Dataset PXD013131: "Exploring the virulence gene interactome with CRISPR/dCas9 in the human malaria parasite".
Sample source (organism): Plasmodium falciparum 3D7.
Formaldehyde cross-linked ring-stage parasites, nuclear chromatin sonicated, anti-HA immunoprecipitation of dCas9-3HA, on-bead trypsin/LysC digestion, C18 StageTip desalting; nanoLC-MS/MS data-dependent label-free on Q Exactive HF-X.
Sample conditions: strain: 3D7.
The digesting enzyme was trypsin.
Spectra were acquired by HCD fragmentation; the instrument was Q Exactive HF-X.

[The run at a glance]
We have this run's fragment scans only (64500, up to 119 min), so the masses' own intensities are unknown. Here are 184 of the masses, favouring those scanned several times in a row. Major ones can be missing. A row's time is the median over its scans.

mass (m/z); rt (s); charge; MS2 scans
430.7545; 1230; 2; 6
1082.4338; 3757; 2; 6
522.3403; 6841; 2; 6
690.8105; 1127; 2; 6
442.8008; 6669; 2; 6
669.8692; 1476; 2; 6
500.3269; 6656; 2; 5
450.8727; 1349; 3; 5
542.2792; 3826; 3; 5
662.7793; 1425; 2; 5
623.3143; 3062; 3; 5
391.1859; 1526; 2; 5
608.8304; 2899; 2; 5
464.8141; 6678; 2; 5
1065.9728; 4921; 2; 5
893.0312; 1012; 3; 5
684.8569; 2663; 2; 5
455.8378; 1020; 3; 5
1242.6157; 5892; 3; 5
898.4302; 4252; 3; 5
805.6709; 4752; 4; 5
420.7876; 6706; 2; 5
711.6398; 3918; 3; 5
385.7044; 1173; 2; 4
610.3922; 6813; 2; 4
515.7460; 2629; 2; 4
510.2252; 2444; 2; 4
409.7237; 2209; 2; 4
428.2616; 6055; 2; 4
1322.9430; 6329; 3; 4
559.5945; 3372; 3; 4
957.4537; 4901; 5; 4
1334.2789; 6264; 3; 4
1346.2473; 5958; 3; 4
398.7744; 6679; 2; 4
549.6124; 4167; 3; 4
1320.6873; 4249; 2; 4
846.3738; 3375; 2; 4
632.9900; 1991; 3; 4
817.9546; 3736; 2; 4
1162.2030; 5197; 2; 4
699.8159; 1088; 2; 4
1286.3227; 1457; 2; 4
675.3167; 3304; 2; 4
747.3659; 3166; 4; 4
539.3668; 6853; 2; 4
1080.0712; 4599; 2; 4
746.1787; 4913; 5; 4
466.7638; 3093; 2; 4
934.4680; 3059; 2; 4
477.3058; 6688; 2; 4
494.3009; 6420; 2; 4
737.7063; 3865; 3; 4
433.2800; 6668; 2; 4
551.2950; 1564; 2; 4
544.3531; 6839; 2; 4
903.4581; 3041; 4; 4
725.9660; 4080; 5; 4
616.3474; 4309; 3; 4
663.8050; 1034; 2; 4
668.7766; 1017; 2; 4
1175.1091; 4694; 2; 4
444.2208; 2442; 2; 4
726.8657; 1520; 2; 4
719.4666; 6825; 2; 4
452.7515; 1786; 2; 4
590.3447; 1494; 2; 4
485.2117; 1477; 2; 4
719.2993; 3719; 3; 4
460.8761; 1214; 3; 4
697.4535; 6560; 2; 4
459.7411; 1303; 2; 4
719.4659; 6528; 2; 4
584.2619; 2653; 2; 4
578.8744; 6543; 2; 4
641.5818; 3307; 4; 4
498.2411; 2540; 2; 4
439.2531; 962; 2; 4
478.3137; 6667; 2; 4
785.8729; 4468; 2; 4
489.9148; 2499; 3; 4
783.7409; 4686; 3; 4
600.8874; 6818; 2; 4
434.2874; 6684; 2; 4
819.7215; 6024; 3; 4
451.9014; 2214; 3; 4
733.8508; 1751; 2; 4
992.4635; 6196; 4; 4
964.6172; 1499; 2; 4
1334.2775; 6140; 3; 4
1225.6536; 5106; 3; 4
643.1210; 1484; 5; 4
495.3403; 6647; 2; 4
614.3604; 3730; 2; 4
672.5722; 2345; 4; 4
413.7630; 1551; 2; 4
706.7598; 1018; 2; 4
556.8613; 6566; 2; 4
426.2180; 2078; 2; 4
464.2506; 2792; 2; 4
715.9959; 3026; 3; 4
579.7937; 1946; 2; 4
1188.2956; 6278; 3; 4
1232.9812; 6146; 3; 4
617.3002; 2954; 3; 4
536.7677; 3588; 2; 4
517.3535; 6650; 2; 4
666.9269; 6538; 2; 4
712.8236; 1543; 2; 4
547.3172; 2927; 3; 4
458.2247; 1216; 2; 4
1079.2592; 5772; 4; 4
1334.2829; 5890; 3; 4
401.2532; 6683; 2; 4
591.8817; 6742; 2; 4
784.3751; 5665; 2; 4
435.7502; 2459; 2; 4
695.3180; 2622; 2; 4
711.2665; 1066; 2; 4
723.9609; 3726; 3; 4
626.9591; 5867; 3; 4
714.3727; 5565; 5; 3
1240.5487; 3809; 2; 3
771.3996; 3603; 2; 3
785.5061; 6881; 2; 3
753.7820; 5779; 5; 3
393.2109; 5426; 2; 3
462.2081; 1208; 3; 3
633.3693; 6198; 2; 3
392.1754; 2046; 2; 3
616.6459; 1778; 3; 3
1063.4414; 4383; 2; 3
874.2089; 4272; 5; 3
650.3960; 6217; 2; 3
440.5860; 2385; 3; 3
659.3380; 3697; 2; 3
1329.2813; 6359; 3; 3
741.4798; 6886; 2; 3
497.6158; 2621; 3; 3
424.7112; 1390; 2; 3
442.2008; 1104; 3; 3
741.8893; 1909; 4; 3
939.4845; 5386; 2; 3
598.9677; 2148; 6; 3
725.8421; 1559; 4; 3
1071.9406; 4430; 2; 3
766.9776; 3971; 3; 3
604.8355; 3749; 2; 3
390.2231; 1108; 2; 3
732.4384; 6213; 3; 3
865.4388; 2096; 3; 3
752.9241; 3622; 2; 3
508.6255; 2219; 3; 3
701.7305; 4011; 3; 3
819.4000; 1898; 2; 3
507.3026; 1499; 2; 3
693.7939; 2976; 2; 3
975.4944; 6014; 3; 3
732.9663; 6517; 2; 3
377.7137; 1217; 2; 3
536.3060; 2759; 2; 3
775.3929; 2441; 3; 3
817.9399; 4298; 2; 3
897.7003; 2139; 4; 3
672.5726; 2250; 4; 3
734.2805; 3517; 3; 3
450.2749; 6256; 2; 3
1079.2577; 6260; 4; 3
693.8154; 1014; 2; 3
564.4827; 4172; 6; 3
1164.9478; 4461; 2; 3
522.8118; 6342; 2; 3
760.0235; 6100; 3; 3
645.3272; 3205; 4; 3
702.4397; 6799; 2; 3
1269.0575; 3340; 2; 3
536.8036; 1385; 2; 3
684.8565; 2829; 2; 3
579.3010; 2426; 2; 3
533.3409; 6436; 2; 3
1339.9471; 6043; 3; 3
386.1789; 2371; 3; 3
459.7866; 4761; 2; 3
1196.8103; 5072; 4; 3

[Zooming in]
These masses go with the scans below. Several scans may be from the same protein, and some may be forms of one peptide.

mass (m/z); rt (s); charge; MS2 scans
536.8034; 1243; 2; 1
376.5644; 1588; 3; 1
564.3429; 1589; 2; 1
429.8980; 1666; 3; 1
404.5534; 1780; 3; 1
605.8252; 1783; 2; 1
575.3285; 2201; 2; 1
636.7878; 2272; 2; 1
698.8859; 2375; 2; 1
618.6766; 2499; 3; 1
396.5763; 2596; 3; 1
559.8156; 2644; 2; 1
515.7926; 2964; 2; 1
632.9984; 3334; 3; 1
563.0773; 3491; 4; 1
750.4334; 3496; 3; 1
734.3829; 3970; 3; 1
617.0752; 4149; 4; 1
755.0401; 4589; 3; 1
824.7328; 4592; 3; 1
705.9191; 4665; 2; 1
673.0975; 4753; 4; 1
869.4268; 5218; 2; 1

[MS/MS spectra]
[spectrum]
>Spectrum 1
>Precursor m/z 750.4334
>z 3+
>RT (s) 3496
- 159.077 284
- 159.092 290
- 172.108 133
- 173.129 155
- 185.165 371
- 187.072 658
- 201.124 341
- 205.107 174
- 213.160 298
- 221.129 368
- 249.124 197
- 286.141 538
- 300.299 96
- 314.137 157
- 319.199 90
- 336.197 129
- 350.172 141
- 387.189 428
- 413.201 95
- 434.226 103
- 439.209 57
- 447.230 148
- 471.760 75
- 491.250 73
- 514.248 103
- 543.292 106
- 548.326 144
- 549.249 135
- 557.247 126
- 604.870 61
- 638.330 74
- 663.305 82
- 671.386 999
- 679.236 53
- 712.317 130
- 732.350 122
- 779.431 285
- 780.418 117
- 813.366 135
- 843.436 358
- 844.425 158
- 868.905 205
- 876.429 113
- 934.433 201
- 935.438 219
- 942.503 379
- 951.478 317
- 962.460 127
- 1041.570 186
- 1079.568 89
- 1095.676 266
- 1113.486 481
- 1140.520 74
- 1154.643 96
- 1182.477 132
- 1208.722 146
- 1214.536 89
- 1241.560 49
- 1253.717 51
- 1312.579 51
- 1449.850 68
Matched peaks:
671.386 → y6
336.197 → y6++
843.436 → y8
942.503 → y9
471.760 → y9++
1041.570 → y10
1154.643 → y11
1253.717 → y12
1449.850 → y14
201.124 → b2
548.326 → b10++
1208.722 → b11
604.870 → b11++
173.129 → a2
What it could be: {"ISKEQITPVVLVVGDPGRVDK": "highly likely"}
Protein: Purine nucleoside phosphorylase (PNP, Q8I3X4)

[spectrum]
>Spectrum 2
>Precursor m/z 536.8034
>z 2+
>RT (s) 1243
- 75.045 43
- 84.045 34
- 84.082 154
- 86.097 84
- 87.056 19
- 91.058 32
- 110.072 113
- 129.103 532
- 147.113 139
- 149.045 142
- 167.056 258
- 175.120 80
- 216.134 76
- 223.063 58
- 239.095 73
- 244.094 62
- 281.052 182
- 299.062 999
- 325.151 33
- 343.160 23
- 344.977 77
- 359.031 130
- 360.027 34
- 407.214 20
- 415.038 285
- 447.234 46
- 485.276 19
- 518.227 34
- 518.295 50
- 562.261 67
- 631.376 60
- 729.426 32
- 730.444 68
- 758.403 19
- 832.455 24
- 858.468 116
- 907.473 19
Matched peaks:
147.113 → y1
518.295 → y4
631.376 → y5
730.444 → y6
244.094 → b2
343.160 → b3
129.103 → y1-H2O
325.151 → b3-H2O
84.045 → imm. E-H2O
84.082 → imm. K-NH3
86.097 → imm. L/I
87.056 → imm. N
What it could be: {"ENVVLNKEK": "highly likely"}
Protein: Eukaryotic translation initiation factor 3 subunit A (PF3D7_1212700, Q8I5S6)

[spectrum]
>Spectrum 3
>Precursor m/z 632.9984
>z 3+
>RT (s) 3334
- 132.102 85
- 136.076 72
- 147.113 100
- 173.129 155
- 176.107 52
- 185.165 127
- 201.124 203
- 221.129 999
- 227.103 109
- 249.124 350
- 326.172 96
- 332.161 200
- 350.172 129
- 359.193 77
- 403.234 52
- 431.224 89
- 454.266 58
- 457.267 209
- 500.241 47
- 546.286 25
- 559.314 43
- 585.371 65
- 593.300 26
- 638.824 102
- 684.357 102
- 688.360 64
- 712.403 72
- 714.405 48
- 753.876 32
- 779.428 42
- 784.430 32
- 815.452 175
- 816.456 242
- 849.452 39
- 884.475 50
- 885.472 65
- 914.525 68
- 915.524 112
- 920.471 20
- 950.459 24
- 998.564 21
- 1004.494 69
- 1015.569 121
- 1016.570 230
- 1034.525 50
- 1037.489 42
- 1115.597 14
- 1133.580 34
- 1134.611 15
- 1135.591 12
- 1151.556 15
Matched peaks:
147.113 → y1
920.471 → y8
593.300 → y10++
500.241 → b4
712.403 → b6
849.452 → b7
546.286 → b9++
638.824 → b11++
688.360 → b12++
753.876 → b13++
What it could be: {"RLDDIVHQNNAVMMLK": "highly likely"}
Protein: Replication factor C subunit 2, putative (PF3D7_0218000, O96260)

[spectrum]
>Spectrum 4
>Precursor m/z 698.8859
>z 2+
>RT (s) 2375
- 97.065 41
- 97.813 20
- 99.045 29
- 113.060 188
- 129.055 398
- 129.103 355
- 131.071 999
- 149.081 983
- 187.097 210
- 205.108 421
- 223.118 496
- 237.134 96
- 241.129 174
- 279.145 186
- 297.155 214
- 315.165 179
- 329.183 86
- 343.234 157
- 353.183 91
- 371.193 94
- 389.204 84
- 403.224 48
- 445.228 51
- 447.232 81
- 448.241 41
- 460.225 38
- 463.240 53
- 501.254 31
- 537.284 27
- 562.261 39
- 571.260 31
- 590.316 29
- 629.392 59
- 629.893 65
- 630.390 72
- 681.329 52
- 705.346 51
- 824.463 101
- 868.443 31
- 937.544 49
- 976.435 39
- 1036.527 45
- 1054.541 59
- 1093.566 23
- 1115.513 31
Matched peaks:
343.234 → y3
630.390 → y6
824.463 → y8
937.544 → y9
460.225 → b4
868.443 → b8
1054.541 → b10
129.103 → y1-H2O
1036.527 → b10-H2O
What it could be: {"MSQLLGHTSVPVK": "highly likely"}
Protein: Eukaryotic translation initiation factor 3 subunit A (PF3D7_1212700, Q8I5S6)

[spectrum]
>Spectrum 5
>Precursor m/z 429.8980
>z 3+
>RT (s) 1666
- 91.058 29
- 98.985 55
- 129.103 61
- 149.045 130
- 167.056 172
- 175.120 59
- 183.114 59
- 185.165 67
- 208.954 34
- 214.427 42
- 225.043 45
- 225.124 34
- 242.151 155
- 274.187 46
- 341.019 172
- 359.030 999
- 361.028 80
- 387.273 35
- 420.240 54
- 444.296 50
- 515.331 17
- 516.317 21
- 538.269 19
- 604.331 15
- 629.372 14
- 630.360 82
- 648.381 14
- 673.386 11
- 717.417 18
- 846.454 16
Matched peaks:
604.331 → y5
717.417 → y6
846.454 → y7
538.269 → y9++
129.103 → y1-H2O
185.165 → a2
What it could be: {"VIDNEIEKAEK": "highly likely"}
Protein: Eukaryotic translation initiation factor 3 subunit A (PF3D7_1212700, Q8I5S6)

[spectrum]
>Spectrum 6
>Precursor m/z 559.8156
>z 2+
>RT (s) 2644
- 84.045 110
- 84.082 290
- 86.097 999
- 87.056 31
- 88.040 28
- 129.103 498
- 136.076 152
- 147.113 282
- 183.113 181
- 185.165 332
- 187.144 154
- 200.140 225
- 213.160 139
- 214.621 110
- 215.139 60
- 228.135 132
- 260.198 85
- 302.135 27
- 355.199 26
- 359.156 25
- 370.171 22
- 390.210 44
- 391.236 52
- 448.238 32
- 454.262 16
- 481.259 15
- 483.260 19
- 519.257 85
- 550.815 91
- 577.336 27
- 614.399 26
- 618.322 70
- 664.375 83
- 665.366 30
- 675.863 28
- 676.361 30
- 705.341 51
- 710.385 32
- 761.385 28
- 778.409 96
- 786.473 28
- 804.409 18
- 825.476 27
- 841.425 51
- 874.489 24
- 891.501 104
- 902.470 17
Matched peaks:
147.113 → y1
260.198 → y2
391.236 → y3
577.336 → y5
664.375 → y6
778.409 → y7
891.501 → y8
228.135 → b2
129.103 → y1-H2O
761.385 → y7-NH3
710.385 → b7-H2O
841.425 → b8-H2O
200.140 → a2
550.815 → p-H2O++
185.165 → int. VL-CO
213.160 → int. VL
84.045 → imm. Q-NH3
84.082 → imm. K-NH3
86.097 → imm. L/I
87.056 → imm. N
What it could be: {"QVLNSSVMIK": "almost certain"}
Protein: Eukaryotic translation initiation factor 3 subunit A (PF3D7_1212700, Q8I5S6)

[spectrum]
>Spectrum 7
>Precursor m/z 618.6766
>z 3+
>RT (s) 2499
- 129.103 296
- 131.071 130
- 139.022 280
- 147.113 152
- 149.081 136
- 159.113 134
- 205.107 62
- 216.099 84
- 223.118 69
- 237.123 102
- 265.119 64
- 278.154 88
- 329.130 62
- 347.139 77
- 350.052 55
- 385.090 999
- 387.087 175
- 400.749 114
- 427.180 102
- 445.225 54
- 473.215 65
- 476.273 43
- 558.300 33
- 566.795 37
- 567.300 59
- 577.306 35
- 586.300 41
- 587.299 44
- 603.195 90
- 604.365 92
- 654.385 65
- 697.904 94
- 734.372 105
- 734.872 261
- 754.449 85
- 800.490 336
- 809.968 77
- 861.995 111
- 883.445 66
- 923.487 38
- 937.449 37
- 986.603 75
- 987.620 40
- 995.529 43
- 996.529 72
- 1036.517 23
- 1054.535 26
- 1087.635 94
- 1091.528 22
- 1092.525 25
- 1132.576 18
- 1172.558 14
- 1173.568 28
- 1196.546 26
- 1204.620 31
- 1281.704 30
Against scan 4, this peptide measures about 457.25 Da heavier. The peaks in common include scan 4's b10. Shifted by that mass: that scan's y3 to 800.490 (y7 here), y6 to 1087.635 (y10 here), y8 to 1281.704 (y12 here).
Matched peaks:
147.113 → y1
476.273 → y4
604.365 → y5
800.490 → y7
400.749 → y7++
1087.635 → y10
1281.704 → y12
697.904 → y13++
754.449 → y14++
861.995 → y16++
347.139 → b3
1054.535 → b10
129.103 → y1-H2O
809.968 → y15-NH3++
329.130 → b3-H2O
937.449 → b9-H2O
1036.517 → b10-H2O
567.300 → b11-H2O++
654.385 → int. PVKESL
What it could be: {"MSQLLGHTSVPVKESLK": "almost certain"}
Protein: Eukaryotic translation initiation factor 3 subunit A (PF3D7_1212700, Q8I5S6)

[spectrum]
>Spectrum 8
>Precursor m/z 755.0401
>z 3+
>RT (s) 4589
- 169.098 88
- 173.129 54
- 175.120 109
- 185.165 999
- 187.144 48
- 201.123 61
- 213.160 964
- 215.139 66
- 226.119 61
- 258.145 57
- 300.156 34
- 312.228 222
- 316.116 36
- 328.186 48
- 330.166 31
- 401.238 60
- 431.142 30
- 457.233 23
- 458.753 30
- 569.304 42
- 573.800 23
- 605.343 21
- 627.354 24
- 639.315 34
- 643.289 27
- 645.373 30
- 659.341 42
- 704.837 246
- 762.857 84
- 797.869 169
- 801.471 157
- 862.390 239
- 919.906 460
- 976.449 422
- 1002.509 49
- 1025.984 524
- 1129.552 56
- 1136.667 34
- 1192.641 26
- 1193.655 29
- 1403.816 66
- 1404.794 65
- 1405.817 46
Matched peaks:
175.120 → y1
801.471 → y7
401.238 → y7++
458.753 → y8++
573.800 → y10++
639.315 → y11++
704.837 → y12++
797.869 → y14++
862.390 → y15++
919.906 → y16++
976.449 → y17++
1025.984 → y18++
213.160 → b2
312.228 → b3
1129.552 → y10-NH3
185.165 → a2
316.116 → int. DEA
328.186 → int. VLD
431.142 → int. DEAD
457.233 → int. VLDE
What it could be: {"LVVLDEADMMTEDAQSALRR": "almost certain"}
Protein: Replication factor C subunit 2, putative (PF3D7_0218000, O96260)

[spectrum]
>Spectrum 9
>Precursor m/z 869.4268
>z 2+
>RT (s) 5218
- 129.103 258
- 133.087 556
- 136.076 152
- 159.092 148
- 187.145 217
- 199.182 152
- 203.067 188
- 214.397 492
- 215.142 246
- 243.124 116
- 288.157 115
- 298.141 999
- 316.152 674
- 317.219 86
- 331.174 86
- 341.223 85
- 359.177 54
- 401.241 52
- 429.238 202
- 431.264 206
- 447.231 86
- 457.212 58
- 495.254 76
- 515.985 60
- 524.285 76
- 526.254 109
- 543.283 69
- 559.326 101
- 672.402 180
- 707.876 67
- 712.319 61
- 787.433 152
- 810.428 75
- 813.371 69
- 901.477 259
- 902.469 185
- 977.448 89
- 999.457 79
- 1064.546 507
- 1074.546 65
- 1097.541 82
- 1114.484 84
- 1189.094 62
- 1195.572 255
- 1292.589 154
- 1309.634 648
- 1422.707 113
Matched peaks:
317.219 → y3
431.264 → y4
559.326 → y5
672.402 → y6
787.433 → y7
901.477 → y8
1064.546 → y9
1195.572 → y10
1309.634 → y11
1422.707 → y12
203.067 → b2
316.152 → b3
429.238 → b4
543.283 → b5
129.103 → y1-H2O
1292.589 → y11-NH3
298.141 → b3-H2O
526.254 → b5-NH3
288.157 → a3
401.241 → a4
359.177 → int. INM
136.076 → imm. Y
What it could be: {"DSLINMYNDLQNGLK": "almost certain"}
Protein: Eukaryotic translation initiation factor 3 subunit A (PF3D7_1212700, Q8I5S6)

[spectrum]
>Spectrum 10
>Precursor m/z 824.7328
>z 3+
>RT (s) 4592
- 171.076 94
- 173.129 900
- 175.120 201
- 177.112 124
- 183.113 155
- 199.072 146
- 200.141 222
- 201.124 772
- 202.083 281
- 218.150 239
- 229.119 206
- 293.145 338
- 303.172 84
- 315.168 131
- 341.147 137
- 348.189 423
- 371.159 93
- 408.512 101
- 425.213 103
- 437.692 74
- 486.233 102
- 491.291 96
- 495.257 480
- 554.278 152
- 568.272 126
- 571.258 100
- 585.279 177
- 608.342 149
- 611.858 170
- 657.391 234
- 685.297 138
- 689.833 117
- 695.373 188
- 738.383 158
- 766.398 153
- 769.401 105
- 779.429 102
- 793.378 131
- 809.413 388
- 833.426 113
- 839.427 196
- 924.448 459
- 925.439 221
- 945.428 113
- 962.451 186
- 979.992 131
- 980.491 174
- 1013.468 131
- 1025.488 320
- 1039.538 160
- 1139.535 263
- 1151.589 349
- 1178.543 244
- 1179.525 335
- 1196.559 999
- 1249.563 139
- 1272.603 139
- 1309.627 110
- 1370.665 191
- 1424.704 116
Matched peaks:
495.257 → y5
608.342 → y6
695.373 → y7
809.413 → y8
924.448 → y9
1025.488 → y10
1139.535 → y11
1196.559 → y12
1309.627 → y13
201.124 → b2
348.189 → b3
833.426 → b8
1178.543 → y12-H2O
1179.525 → y12-NH3
183.113 → b2-H2O
173.129 → a2
202.083 → int. NS
315.168 → int. SNL
What it could be: {"SLFGNSNLQSNIGNTDNSLFGGSK with an M+1 precursor": "almost certain"}
Protein: Nucleoporin NUP221, putative (PF3D7_0905100, Q8I398)

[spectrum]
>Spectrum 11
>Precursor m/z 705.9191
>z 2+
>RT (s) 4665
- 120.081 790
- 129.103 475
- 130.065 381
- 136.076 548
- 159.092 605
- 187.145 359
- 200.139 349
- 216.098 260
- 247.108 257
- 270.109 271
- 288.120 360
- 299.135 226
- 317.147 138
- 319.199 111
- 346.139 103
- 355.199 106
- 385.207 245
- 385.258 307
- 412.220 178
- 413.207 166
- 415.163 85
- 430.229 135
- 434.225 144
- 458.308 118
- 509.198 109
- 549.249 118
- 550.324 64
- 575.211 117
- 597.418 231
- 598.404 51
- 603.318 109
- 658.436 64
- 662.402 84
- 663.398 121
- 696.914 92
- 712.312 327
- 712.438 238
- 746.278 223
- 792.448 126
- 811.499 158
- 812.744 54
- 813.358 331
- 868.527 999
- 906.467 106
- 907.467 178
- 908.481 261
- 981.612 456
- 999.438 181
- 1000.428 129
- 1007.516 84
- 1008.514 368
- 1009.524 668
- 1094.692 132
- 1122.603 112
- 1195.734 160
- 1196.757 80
Matched peaks:
385.258 → y3
597.418 → y5
712.438 → y6
811.499 → y7
868.527 → y8
981.612 → y9
1094.692 → y10
1195.734 → y11
216.098 → b2
317.147 → b3
430.229 → b4
299.135 → b3-H2O
412.220 → b4-H2O
413.207 → b4-NH3
696.914 → p-H2O++
385.207 → int. IGVD
What it could be: {"QSTIIGVDLVPIR": "almost certain"}
Protein: Putative rRNA methyltransferase (PF3D7_1354300, Q8IDF8)
Probable second peptide in the scan: ADTLTDEINFLR, charge 2, m/z 704.36; its peaks: b3 288.120, y5 662.402, y7 906.467, y8 1007.516

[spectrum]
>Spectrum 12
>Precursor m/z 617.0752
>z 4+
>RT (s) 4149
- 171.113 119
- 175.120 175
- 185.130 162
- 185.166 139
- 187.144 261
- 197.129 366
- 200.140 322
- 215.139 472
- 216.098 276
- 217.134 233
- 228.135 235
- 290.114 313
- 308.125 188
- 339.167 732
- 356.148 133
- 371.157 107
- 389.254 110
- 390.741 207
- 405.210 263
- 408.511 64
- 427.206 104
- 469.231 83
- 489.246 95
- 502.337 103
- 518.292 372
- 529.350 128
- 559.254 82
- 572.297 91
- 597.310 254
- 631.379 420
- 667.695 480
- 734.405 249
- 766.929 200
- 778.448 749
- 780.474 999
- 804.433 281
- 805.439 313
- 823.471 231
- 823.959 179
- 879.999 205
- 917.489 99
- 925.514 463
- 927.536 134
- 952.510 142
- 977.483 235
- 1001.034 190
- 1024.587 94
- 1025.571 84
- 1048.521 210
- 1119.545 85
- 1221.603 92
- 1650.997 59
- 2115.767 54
Matched peaks:
389.254 → y3
502.337 → y4
823.471 → y13++
879.999 → y14++
1025.571 → y16++
216.098 → b2
What it could be: {"TNAEYQLNNIEREIFQINKK": "highly likely"}
Protein: Palmitoyltransferase (PF3D7_0303400, O97224)

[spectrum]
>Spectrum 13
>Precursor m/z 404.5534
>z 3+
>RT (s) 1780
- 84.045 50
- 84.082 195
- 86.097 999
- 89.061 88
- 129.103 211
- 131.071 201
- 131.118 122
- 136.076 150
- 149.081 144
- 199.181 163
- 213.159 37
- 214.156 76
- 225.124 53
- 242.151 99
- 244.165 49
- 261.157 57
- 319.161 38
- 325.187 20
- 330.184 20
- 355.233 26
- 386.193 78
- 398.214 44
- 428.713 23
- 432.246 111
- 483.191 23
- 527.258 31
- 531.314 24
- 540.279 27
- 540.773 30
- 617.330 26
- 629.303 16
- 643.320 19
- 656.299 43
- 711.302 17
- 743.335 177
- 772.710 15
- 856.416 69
Matched peaks:
261.157 → y2
398.214 → y3
527.258 → y4
656.299 → y5
743.335 → y6
856.416 → y7
428.713 → y7++
242.151 → b2
355.233 → b3
129.103 → y1-H2O
540.279 → y9-H2O++
540.773 → y9-NH3++
225.124 → b2-NH3
214.156 → a2
84.045 → imm. E-H2O
84.082 → imm. K-NH3
86.097 → imm. L/I
What it could be: {"IQLLSEEHNK with an M+1 precursor": "almost certain"}
Protein: Eukaryotic translation initiation factor 3 subunit A (PF3D7_1212700, Q8I5S6)

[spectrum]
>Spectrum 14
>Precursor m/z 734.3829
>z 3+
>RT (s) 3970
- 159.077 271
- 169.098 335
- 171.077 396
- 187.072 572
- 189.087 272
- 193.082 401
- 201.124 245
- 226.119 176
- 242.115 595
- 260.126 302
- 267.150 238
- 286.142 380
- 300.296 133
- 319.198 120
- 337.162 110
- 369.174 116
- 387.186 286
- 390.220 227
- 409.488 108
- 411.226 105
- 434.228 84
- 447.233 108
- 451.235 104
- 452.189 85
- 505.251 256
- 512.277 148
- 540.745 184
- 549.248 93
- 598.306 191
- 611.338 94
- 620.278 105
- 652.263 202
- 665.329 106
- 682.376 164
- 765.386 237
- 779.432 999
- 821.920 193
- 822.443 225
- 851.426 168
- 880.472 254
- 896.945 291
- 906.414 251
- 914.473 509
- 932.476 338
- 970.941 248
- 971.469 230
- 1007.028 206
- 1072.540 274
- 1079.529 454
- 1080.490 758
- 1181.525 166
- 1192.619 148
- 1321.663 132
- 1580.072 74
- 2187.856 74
Matched peaks:
932.476 → y8
1079.529 → y9
1192.619 → y10
1321.663 → y11
765.386 → y13++
821.920 → y14++
914.473 → y16++
189.087 → b2
260.126 → b3
171.077 → b2-H2O
242.115 → b3-H2O
What it could be: {"TSAINALAHELFGKENISER with an M+1 precursor": "highly likely"}
Protein: Replication factor C subunit 2, putative (PF3D7_0218000, O96260)

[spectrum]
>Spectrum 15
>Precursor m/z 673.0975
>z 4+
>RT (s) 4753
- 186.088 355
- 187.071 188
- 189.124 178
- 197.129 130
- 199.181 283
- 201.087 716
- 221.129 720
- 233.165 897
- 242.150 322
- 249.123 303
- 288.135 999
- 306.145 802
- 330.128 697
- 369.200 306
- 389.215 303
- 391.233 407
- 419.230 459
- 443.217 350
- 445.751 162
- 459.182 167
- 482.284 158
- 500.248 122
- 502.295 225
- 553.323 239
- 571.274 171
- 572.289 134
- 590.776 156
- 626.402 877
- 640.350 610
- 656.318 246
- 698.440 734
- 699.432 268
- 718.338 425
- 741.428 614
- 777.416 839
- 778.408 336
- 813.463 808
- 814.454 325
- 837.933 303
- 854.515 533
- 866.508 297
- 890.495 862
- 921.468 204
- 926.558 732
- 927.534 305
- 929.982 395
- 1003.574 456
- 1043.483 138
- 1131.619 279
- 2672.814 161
Matched peaks:
369.200 → y3
482.284 → y4
553.323 → y5
640.350 → y6
777.416 → y7
389.215 → y7++
890.495 → y8
445.751 → y8++
1003.574 → y9
502.295 → y9++
1131.619 → y10
929.982 → y17++
201.087 → b2
330.128 → b3
443.217 → b4
571.274 → b5
718.338 → b6
921.468 → y17-NH3++
242.150 → int. AIG
What it could be: {"AEELQFIGQNEDALQILHSAIGHR": "almost certain"}
Protein: Eukaryotic translation initiation factor 3 subunit A (PF3D7_1212700, Q8I5S6)

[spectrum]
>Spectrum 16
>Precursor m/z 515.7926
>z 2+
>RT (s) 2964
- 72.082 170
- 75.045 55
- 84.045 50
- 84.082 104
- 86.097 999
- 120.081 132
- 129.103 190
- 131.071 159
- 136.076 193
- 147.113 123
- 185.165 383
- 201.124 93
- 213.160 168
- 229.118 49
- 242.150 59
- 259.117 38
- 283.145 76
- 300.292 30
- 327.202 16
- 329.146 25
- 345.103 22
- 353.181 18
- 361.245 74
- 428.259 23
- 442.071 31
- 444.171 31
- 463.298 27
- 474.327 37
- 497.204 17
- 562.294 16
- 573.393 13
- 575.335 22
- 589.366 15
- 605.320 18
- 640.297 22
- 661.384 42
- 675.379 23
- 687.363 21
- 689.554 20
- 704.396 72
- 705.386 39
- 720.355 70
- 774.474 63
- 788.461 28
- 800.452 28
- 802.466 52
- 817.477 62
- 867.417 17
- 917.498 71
Matched peaks:
147.113 → y1
361.245 → y3
474.327 → y4
573.393 → y5
802.466 → y7
917.498 → y8
229.118 → b2
129.103 → y1-H2O
201.124 → a2
185.165 → int. VI-CO
213.160 → int. VI
327.202 → int. NVI
329.146 → int. DNV
345.103 → int. DDN
444.171 → int. DDNV
72.082 → imm. V
84.082 → imm. K-NH3
86.097 → imm. L/I
What it could be: {"IDDNVITIK": "almost certain"}
Protein: Putative rRNA methyltransferase (PF3D7_1354300, Q8IDF8)

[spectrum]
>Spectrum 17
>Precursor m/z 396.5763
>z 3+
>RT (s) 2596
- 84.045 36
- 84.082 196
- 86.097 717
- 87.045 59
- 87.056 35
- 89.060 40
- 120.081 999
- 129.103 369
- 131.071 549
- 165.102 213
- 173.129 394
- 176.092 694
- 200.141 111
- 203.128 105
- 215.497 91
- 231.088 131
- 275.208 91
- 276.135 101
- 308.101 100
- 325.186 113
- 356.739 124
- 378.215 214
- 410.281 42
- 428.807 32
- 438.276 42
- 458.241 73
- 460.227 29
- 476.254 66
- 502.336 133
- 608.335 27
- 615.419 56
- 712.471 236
Matched peaks:
275.208 → y2
502.336 → y4
615.419 → y5
712.471 → y6
356.739 → y6++
276.135 → b2
476.254 → b4
129.103 → y1-H2O
458.241 → b4-H2O
325.186 → int. PIN
84.045 → imm. Q-NH3
84.082 → imm. K-NH3
86.097 → imm. L/I
87.056 → imm. N
120.081 → imm. F
What it could be: {"FQSIPINIKK": "almost certain"}
Protein: Replication factor C subunit 2, putative (PF3D7_0218000, O96260)

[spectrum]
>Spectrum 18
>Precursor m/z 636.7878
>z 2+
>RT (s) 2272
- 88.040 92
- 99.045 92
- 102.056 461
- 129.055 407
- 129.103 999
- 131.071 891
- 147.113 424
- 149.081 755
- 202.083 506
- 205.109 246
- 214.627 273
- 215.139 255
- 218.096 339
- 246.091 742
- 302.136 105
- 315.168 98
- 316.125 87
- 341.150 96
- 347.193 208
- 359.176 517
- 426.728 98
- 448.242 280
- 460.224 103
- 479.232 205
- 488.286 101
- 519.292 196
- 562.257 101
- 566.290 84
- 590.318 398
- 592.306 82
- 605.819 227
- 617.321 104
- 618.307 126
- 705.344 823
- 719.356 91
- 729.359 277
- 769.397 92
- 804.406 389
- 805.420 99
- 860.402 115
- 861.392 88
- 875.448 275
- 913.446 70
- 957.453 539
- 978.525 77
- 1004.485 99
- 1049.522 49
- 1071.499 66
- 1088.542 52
Matched peaks:
147.113 → y1
566.290 → y5
729.359 → y6
860.402 → y7
957.453 → y8
479.232 → y8++
1071.499 → y9
202.083 → b2
316.125 → b3
129.103 → y1-H2O
What it could be: {"NSNPMYNGTFK": "almost certain"}
Protein: Palmitoyltransferase (PF3D7_0303400, O97224)

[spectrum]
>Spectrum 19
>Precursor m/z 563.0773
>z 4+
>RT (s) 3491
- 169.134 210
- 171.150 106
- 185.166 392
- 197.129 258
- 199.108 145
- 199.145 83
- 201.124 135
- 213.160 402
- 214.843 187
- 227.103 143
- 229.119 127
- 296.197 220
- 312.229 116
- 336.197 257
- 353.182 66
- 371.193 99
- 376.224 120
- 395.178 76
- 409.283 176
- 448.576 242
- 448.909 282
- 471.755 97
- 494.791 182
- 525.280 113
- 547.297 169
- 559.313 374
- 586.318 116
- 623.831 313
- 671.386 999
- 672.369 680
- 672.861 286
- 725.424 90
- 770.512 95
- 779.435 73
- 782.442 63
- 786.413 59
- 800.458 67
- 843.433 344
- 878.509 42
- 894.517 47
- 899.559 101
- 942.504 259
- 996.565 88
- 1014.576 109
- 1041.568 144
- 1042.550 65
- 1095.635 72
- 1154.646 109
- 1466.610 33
Same neutral mass as scan 1, at another charge and at about the same time. The peaks in common include that scan's b2, y6, y6++, y8, y9, y9++, y10 and y11.
Matched peaks:
671.386 → y6
336.197 → y6++
786.413 → y7
843.433 → y8
942.504 → y9
471.755 → y9++
1041.568 → y10
1154.646 → y11
725.424 → y14++
201.124 → b2
586.318 → b5
800.458 → b7
996.565 → b9
1095.635 → b10
782.442 → b7-H2O
296.197 → int. PVV
312.229 → int. VVL
353.182 → int. EQI-H2O
371.193 → int. EQI
409.283 → int. PVVL
525.280 → int. PGRVD
What it could be: {"ISKEQITPVVLVVGDPGRVDK": "almost certain"}
Protein: Purine nucleoside phosphorylase (PNP, Q8I3X4)

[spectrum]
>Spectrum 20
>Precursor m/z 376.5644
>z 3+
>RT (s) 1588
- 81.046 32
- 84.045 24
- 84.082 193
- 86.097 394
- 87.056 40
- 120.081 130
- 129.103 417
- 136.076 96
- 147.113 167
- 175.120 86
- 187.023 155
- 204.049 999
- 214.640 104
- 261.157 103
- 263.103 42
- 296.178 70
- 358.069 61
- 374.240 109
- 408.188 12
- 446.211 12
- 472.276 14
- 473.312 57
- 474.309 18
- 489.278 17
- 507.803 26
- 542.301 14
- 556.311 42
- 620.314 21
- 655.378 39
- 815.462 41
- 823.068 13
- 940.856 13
Matched peaks:
147.113 → y1
261.157 → y2
374.240 → y3
473.312 → y4
815.462 → y7
472.276 → y8++
507.803 → y9++
556.311 → b5
655.378 → b6
129.103 → y1-H2O
84.045 → imm. E-H2O
84.082 → imm. K-NH3
86.097 → imm. L/I
87.056 → imm. N
What it could be: {"LAKENVVLNK": "almost certain"}
Protein: Eukaryotic translation initiation factor 3 subunit A (PF3D7_1212700, Q8I5S6)

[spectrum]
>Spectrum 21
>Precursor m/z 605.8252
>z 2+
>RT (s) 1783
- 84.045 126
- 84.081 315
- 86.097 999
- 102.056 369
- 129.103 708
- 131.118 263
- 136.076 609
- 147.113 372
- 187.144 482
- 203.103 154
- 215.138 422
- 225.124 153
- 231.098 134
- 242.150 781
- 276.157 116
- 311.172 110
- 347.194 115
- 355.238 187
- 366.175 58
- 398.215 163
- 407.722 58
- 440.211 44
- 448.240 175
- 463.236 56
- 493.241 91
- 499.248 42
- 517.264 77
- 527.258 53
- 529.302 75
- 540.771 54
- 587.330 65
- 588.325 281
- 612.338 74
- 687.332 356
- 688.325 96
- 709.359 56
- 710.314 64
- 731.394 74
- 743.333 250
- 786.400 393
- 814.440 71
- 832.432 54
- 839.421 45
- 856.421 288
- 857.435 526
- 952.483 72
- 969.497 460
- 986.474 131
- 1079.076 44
Matched peaks:
147.113 → y1
398.215 → y3
527.258 → y4
743.333 → y6
856.421 → y7
969.497 → y8
242.150 → b2
355.238 → b3
129.103 → y1-H2O
952.483 → y8-NH3
540.771 → y9-NH3++
225.124 → b2-NH3
84.045 → imm. E-H2O
84.081 → imm. K-NH3
86.097 → imm. L/I
102.056 → imm. E
What it could be: {"IQLLSEEHNK": "almost certain"}
Protein: Eukaryotic translation initiation factor 3 subunit A (PF3D7_1212700, Q8I5S6)

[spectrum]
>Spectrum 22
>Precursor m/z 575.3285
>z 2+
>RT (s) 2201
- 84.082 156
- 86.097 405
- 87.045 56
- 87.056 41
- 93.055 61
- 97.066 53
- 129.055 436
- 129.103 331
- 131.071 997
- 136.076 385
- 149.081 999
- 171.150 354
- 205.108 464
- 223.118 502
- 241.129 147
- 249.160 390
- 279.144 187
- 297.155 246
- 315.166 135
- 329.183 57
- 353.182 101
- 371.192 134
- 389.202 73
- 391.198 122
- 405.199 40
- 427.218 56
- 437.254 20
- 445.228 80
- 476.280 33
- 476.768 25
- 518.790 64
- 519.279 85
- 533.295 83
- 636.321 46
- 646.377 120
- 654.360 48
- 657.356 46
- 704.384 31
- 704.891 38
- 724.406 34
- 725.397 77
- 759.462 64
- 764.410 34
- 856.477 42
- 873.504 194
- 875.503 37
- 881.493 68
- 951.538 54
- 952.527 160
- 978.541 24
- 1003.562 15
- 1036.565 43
Matched peaks:
405.199 → y3
533.295 → y4
646.377 → y5
759.462 → y6
873.504 → y7
437.254 → y7++
1036.565 → y8
518.790 → y8++
391.198 → b3
129.103 → y1-H2O
249.160 → a2
84.082 → imm. K-NH3
86.097 → imm. L/I
87.056 → imm. N
136.076 → imm. Y
What it could be: {"LYNILKEEK": "almost certain"}
Protein: Eukaryotic translation initiation factor 3 subunit A (PF3D7_1212700, Q8I5S6)

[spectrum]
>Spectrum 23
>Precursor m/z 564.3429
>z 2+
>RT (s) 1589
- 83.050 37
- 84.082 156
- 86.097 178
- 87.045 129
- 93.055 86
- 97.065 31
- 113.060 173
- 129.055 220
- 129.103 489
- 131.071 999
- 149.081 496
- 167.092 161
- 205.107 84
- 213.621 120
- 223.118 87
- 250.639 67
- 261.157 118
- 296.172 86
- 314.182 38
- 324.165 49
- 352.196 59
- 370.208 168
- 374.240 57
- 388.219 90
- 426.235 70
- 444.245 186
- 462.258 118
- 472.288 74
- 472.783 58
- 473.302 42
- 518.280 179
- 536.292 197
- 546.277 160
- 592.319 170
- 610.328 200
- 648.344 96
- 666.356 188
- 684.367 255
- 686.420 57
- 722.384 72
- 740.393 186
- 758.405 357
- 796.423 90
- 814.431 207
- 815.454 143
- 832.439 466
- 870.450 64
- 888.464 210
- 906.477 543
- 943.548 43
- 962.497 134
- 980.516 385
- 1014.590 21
Same neutral mass as scan 20, at another charge and at about the same time. The peaks in common include scan 20's y2, y3, y4, y7 and y8++.
Matched peaks:
261.157 → y2
374.240 → y3
473.302 → y4
686.420 → y6
815.454 → y7
943.548 → y8
472.288 → y8++
1014.590 → y9
129.103 → y1-H2O
84.082 → imm. K-NH3
86.097 → imm. L/I
What it could be: {"LAKENVVLNK": "highly likely"}
Protein: Eukaryotic translation initiation factor 3 subunit A (PF3D7_1212700, Q8I5S6)

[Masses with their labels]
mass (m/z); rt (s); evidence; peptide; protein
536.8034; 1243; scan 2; ENVVLNKEK; Eukaryotic translation initiation factor 3 subunit A (Q8I5S6)
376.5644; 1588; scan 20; LAKENVVLNK; Eukaryotic translation initiation factor 3 subunit A (Q8I5S6)
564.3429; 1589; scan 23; LAKENVVLNK; Eukaryotic translation initiation factor 3 subunit A (Q8I5S6)
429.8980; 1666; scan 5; VIDNEIEKAEK; Eukaryotic translation initiation factor 3 subunit A (Q8I5S6)
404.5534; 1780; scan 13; IQLLSEEHNK with an M+1 precursor; Eukaryotic translation initiation factor 3 subunit A (Q8I5S6)
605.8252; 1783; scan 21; IQLLSEEHNK; Eukaryotic translation initiation factor 3 subunit A (Q8I5S6)
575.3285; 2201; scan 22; LYNILKEEK; Eukaryotic translation initiation factor 3 subunit A (Q8I5S6)
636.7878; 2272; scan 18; NSNPMYNGTFK; Palmitoyltransferase (O97224)
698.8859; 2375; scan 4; MSQLLGHTSVPVK; Eukaryotic translation initiation factor 3 subunit A (Q8I5S6)
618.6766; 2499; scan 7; MSQLLGHTSVPVKESLK; Eukaryotic translation initiation factor 3 subunit A (Q8I5S6)
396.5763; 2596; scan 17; FQSIPINIKK; Replication factor C subunit 2, putative (O96260)
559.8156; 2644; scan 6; QVLNSSVMIK; Eukaryotic translation initiation factor 3 subunit A (Q8I5S6)
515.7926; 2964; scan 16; IDDNVITIK; Putative rRNA methyltransferase (Q8IDF8)
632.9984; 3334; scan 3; RLDDIVHQNNAVMMLK; Replication factor C subunit 2, putative (O96260)
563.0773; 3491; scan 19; ISKEQITPVVLVVGDPGRVDK; PNP
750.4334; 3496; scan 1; ISKEQITPVVLVVGDPGRVDK; PNP
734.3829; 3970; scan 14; TSAINALAHELFGKENISER with an M+1 precursor; Replication factor C subunit 2, putative (O96260)
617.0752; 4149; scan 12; TNAEYQLNNIEREIFQINKK; Palmitoyltransferase (O97224)
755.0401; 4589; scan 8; LVVLDEADMMTEDAQSALRR; Replication factor C subunit 2, putative (O96260)
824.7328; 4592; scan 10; SLFGNSNLQSNIGNTDNSLFGGSK with an M+1 precursor; Nucleoporin NUP221, putative (Q8I398)
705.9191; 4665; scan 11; QSTIIGVDLVPIR; Putative rRNA methyltransferase (Q8IDF8)
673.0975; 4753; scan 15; AEELQFIGQNEDALQILHSAIGHR; Eukaryotic translation initiation factor 3 subunit A (Q8I5S6)
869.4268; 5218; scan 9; DSLINMYNDLQNGLK; Eukaryotic translation initiation factor 3 subunit A (Q8I5S6)

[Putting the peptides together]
- Scans 2, 4, 5, 6, 7, 9, 13, 15, 20, 21, 22 and 23: 10 peptides of Eukaryotic translation initiation factor 3 subunit A (PF3D7_1212700, Q8I5S6). These scans cover residues 14-37, 104-115, 471-487, 611-635, 712-721, 937-945 and 1298-1308 of its 1377 residues.
- Scans 3, 8, 14 and 17: 4 peptides of Replication factor C subunit 2, putative (PF3D7_0218000, O96260). These scans cover residues 14-29, 51-70, 115-134 and 168-177 of its 330 residues.
- Scans 11 and 16: 2 peptides of Putative rRNA methyltransferase (PF3D7_1354300, Q8IDF8). These scans cover residues 69-81 and 83-91 of its 1019 residues.
- Scans 12 and 18: 2 peptides of Palmitoyltransferase (PF3D7_0303400, O97224). These scans cover residues 343-373 of its 616 residues.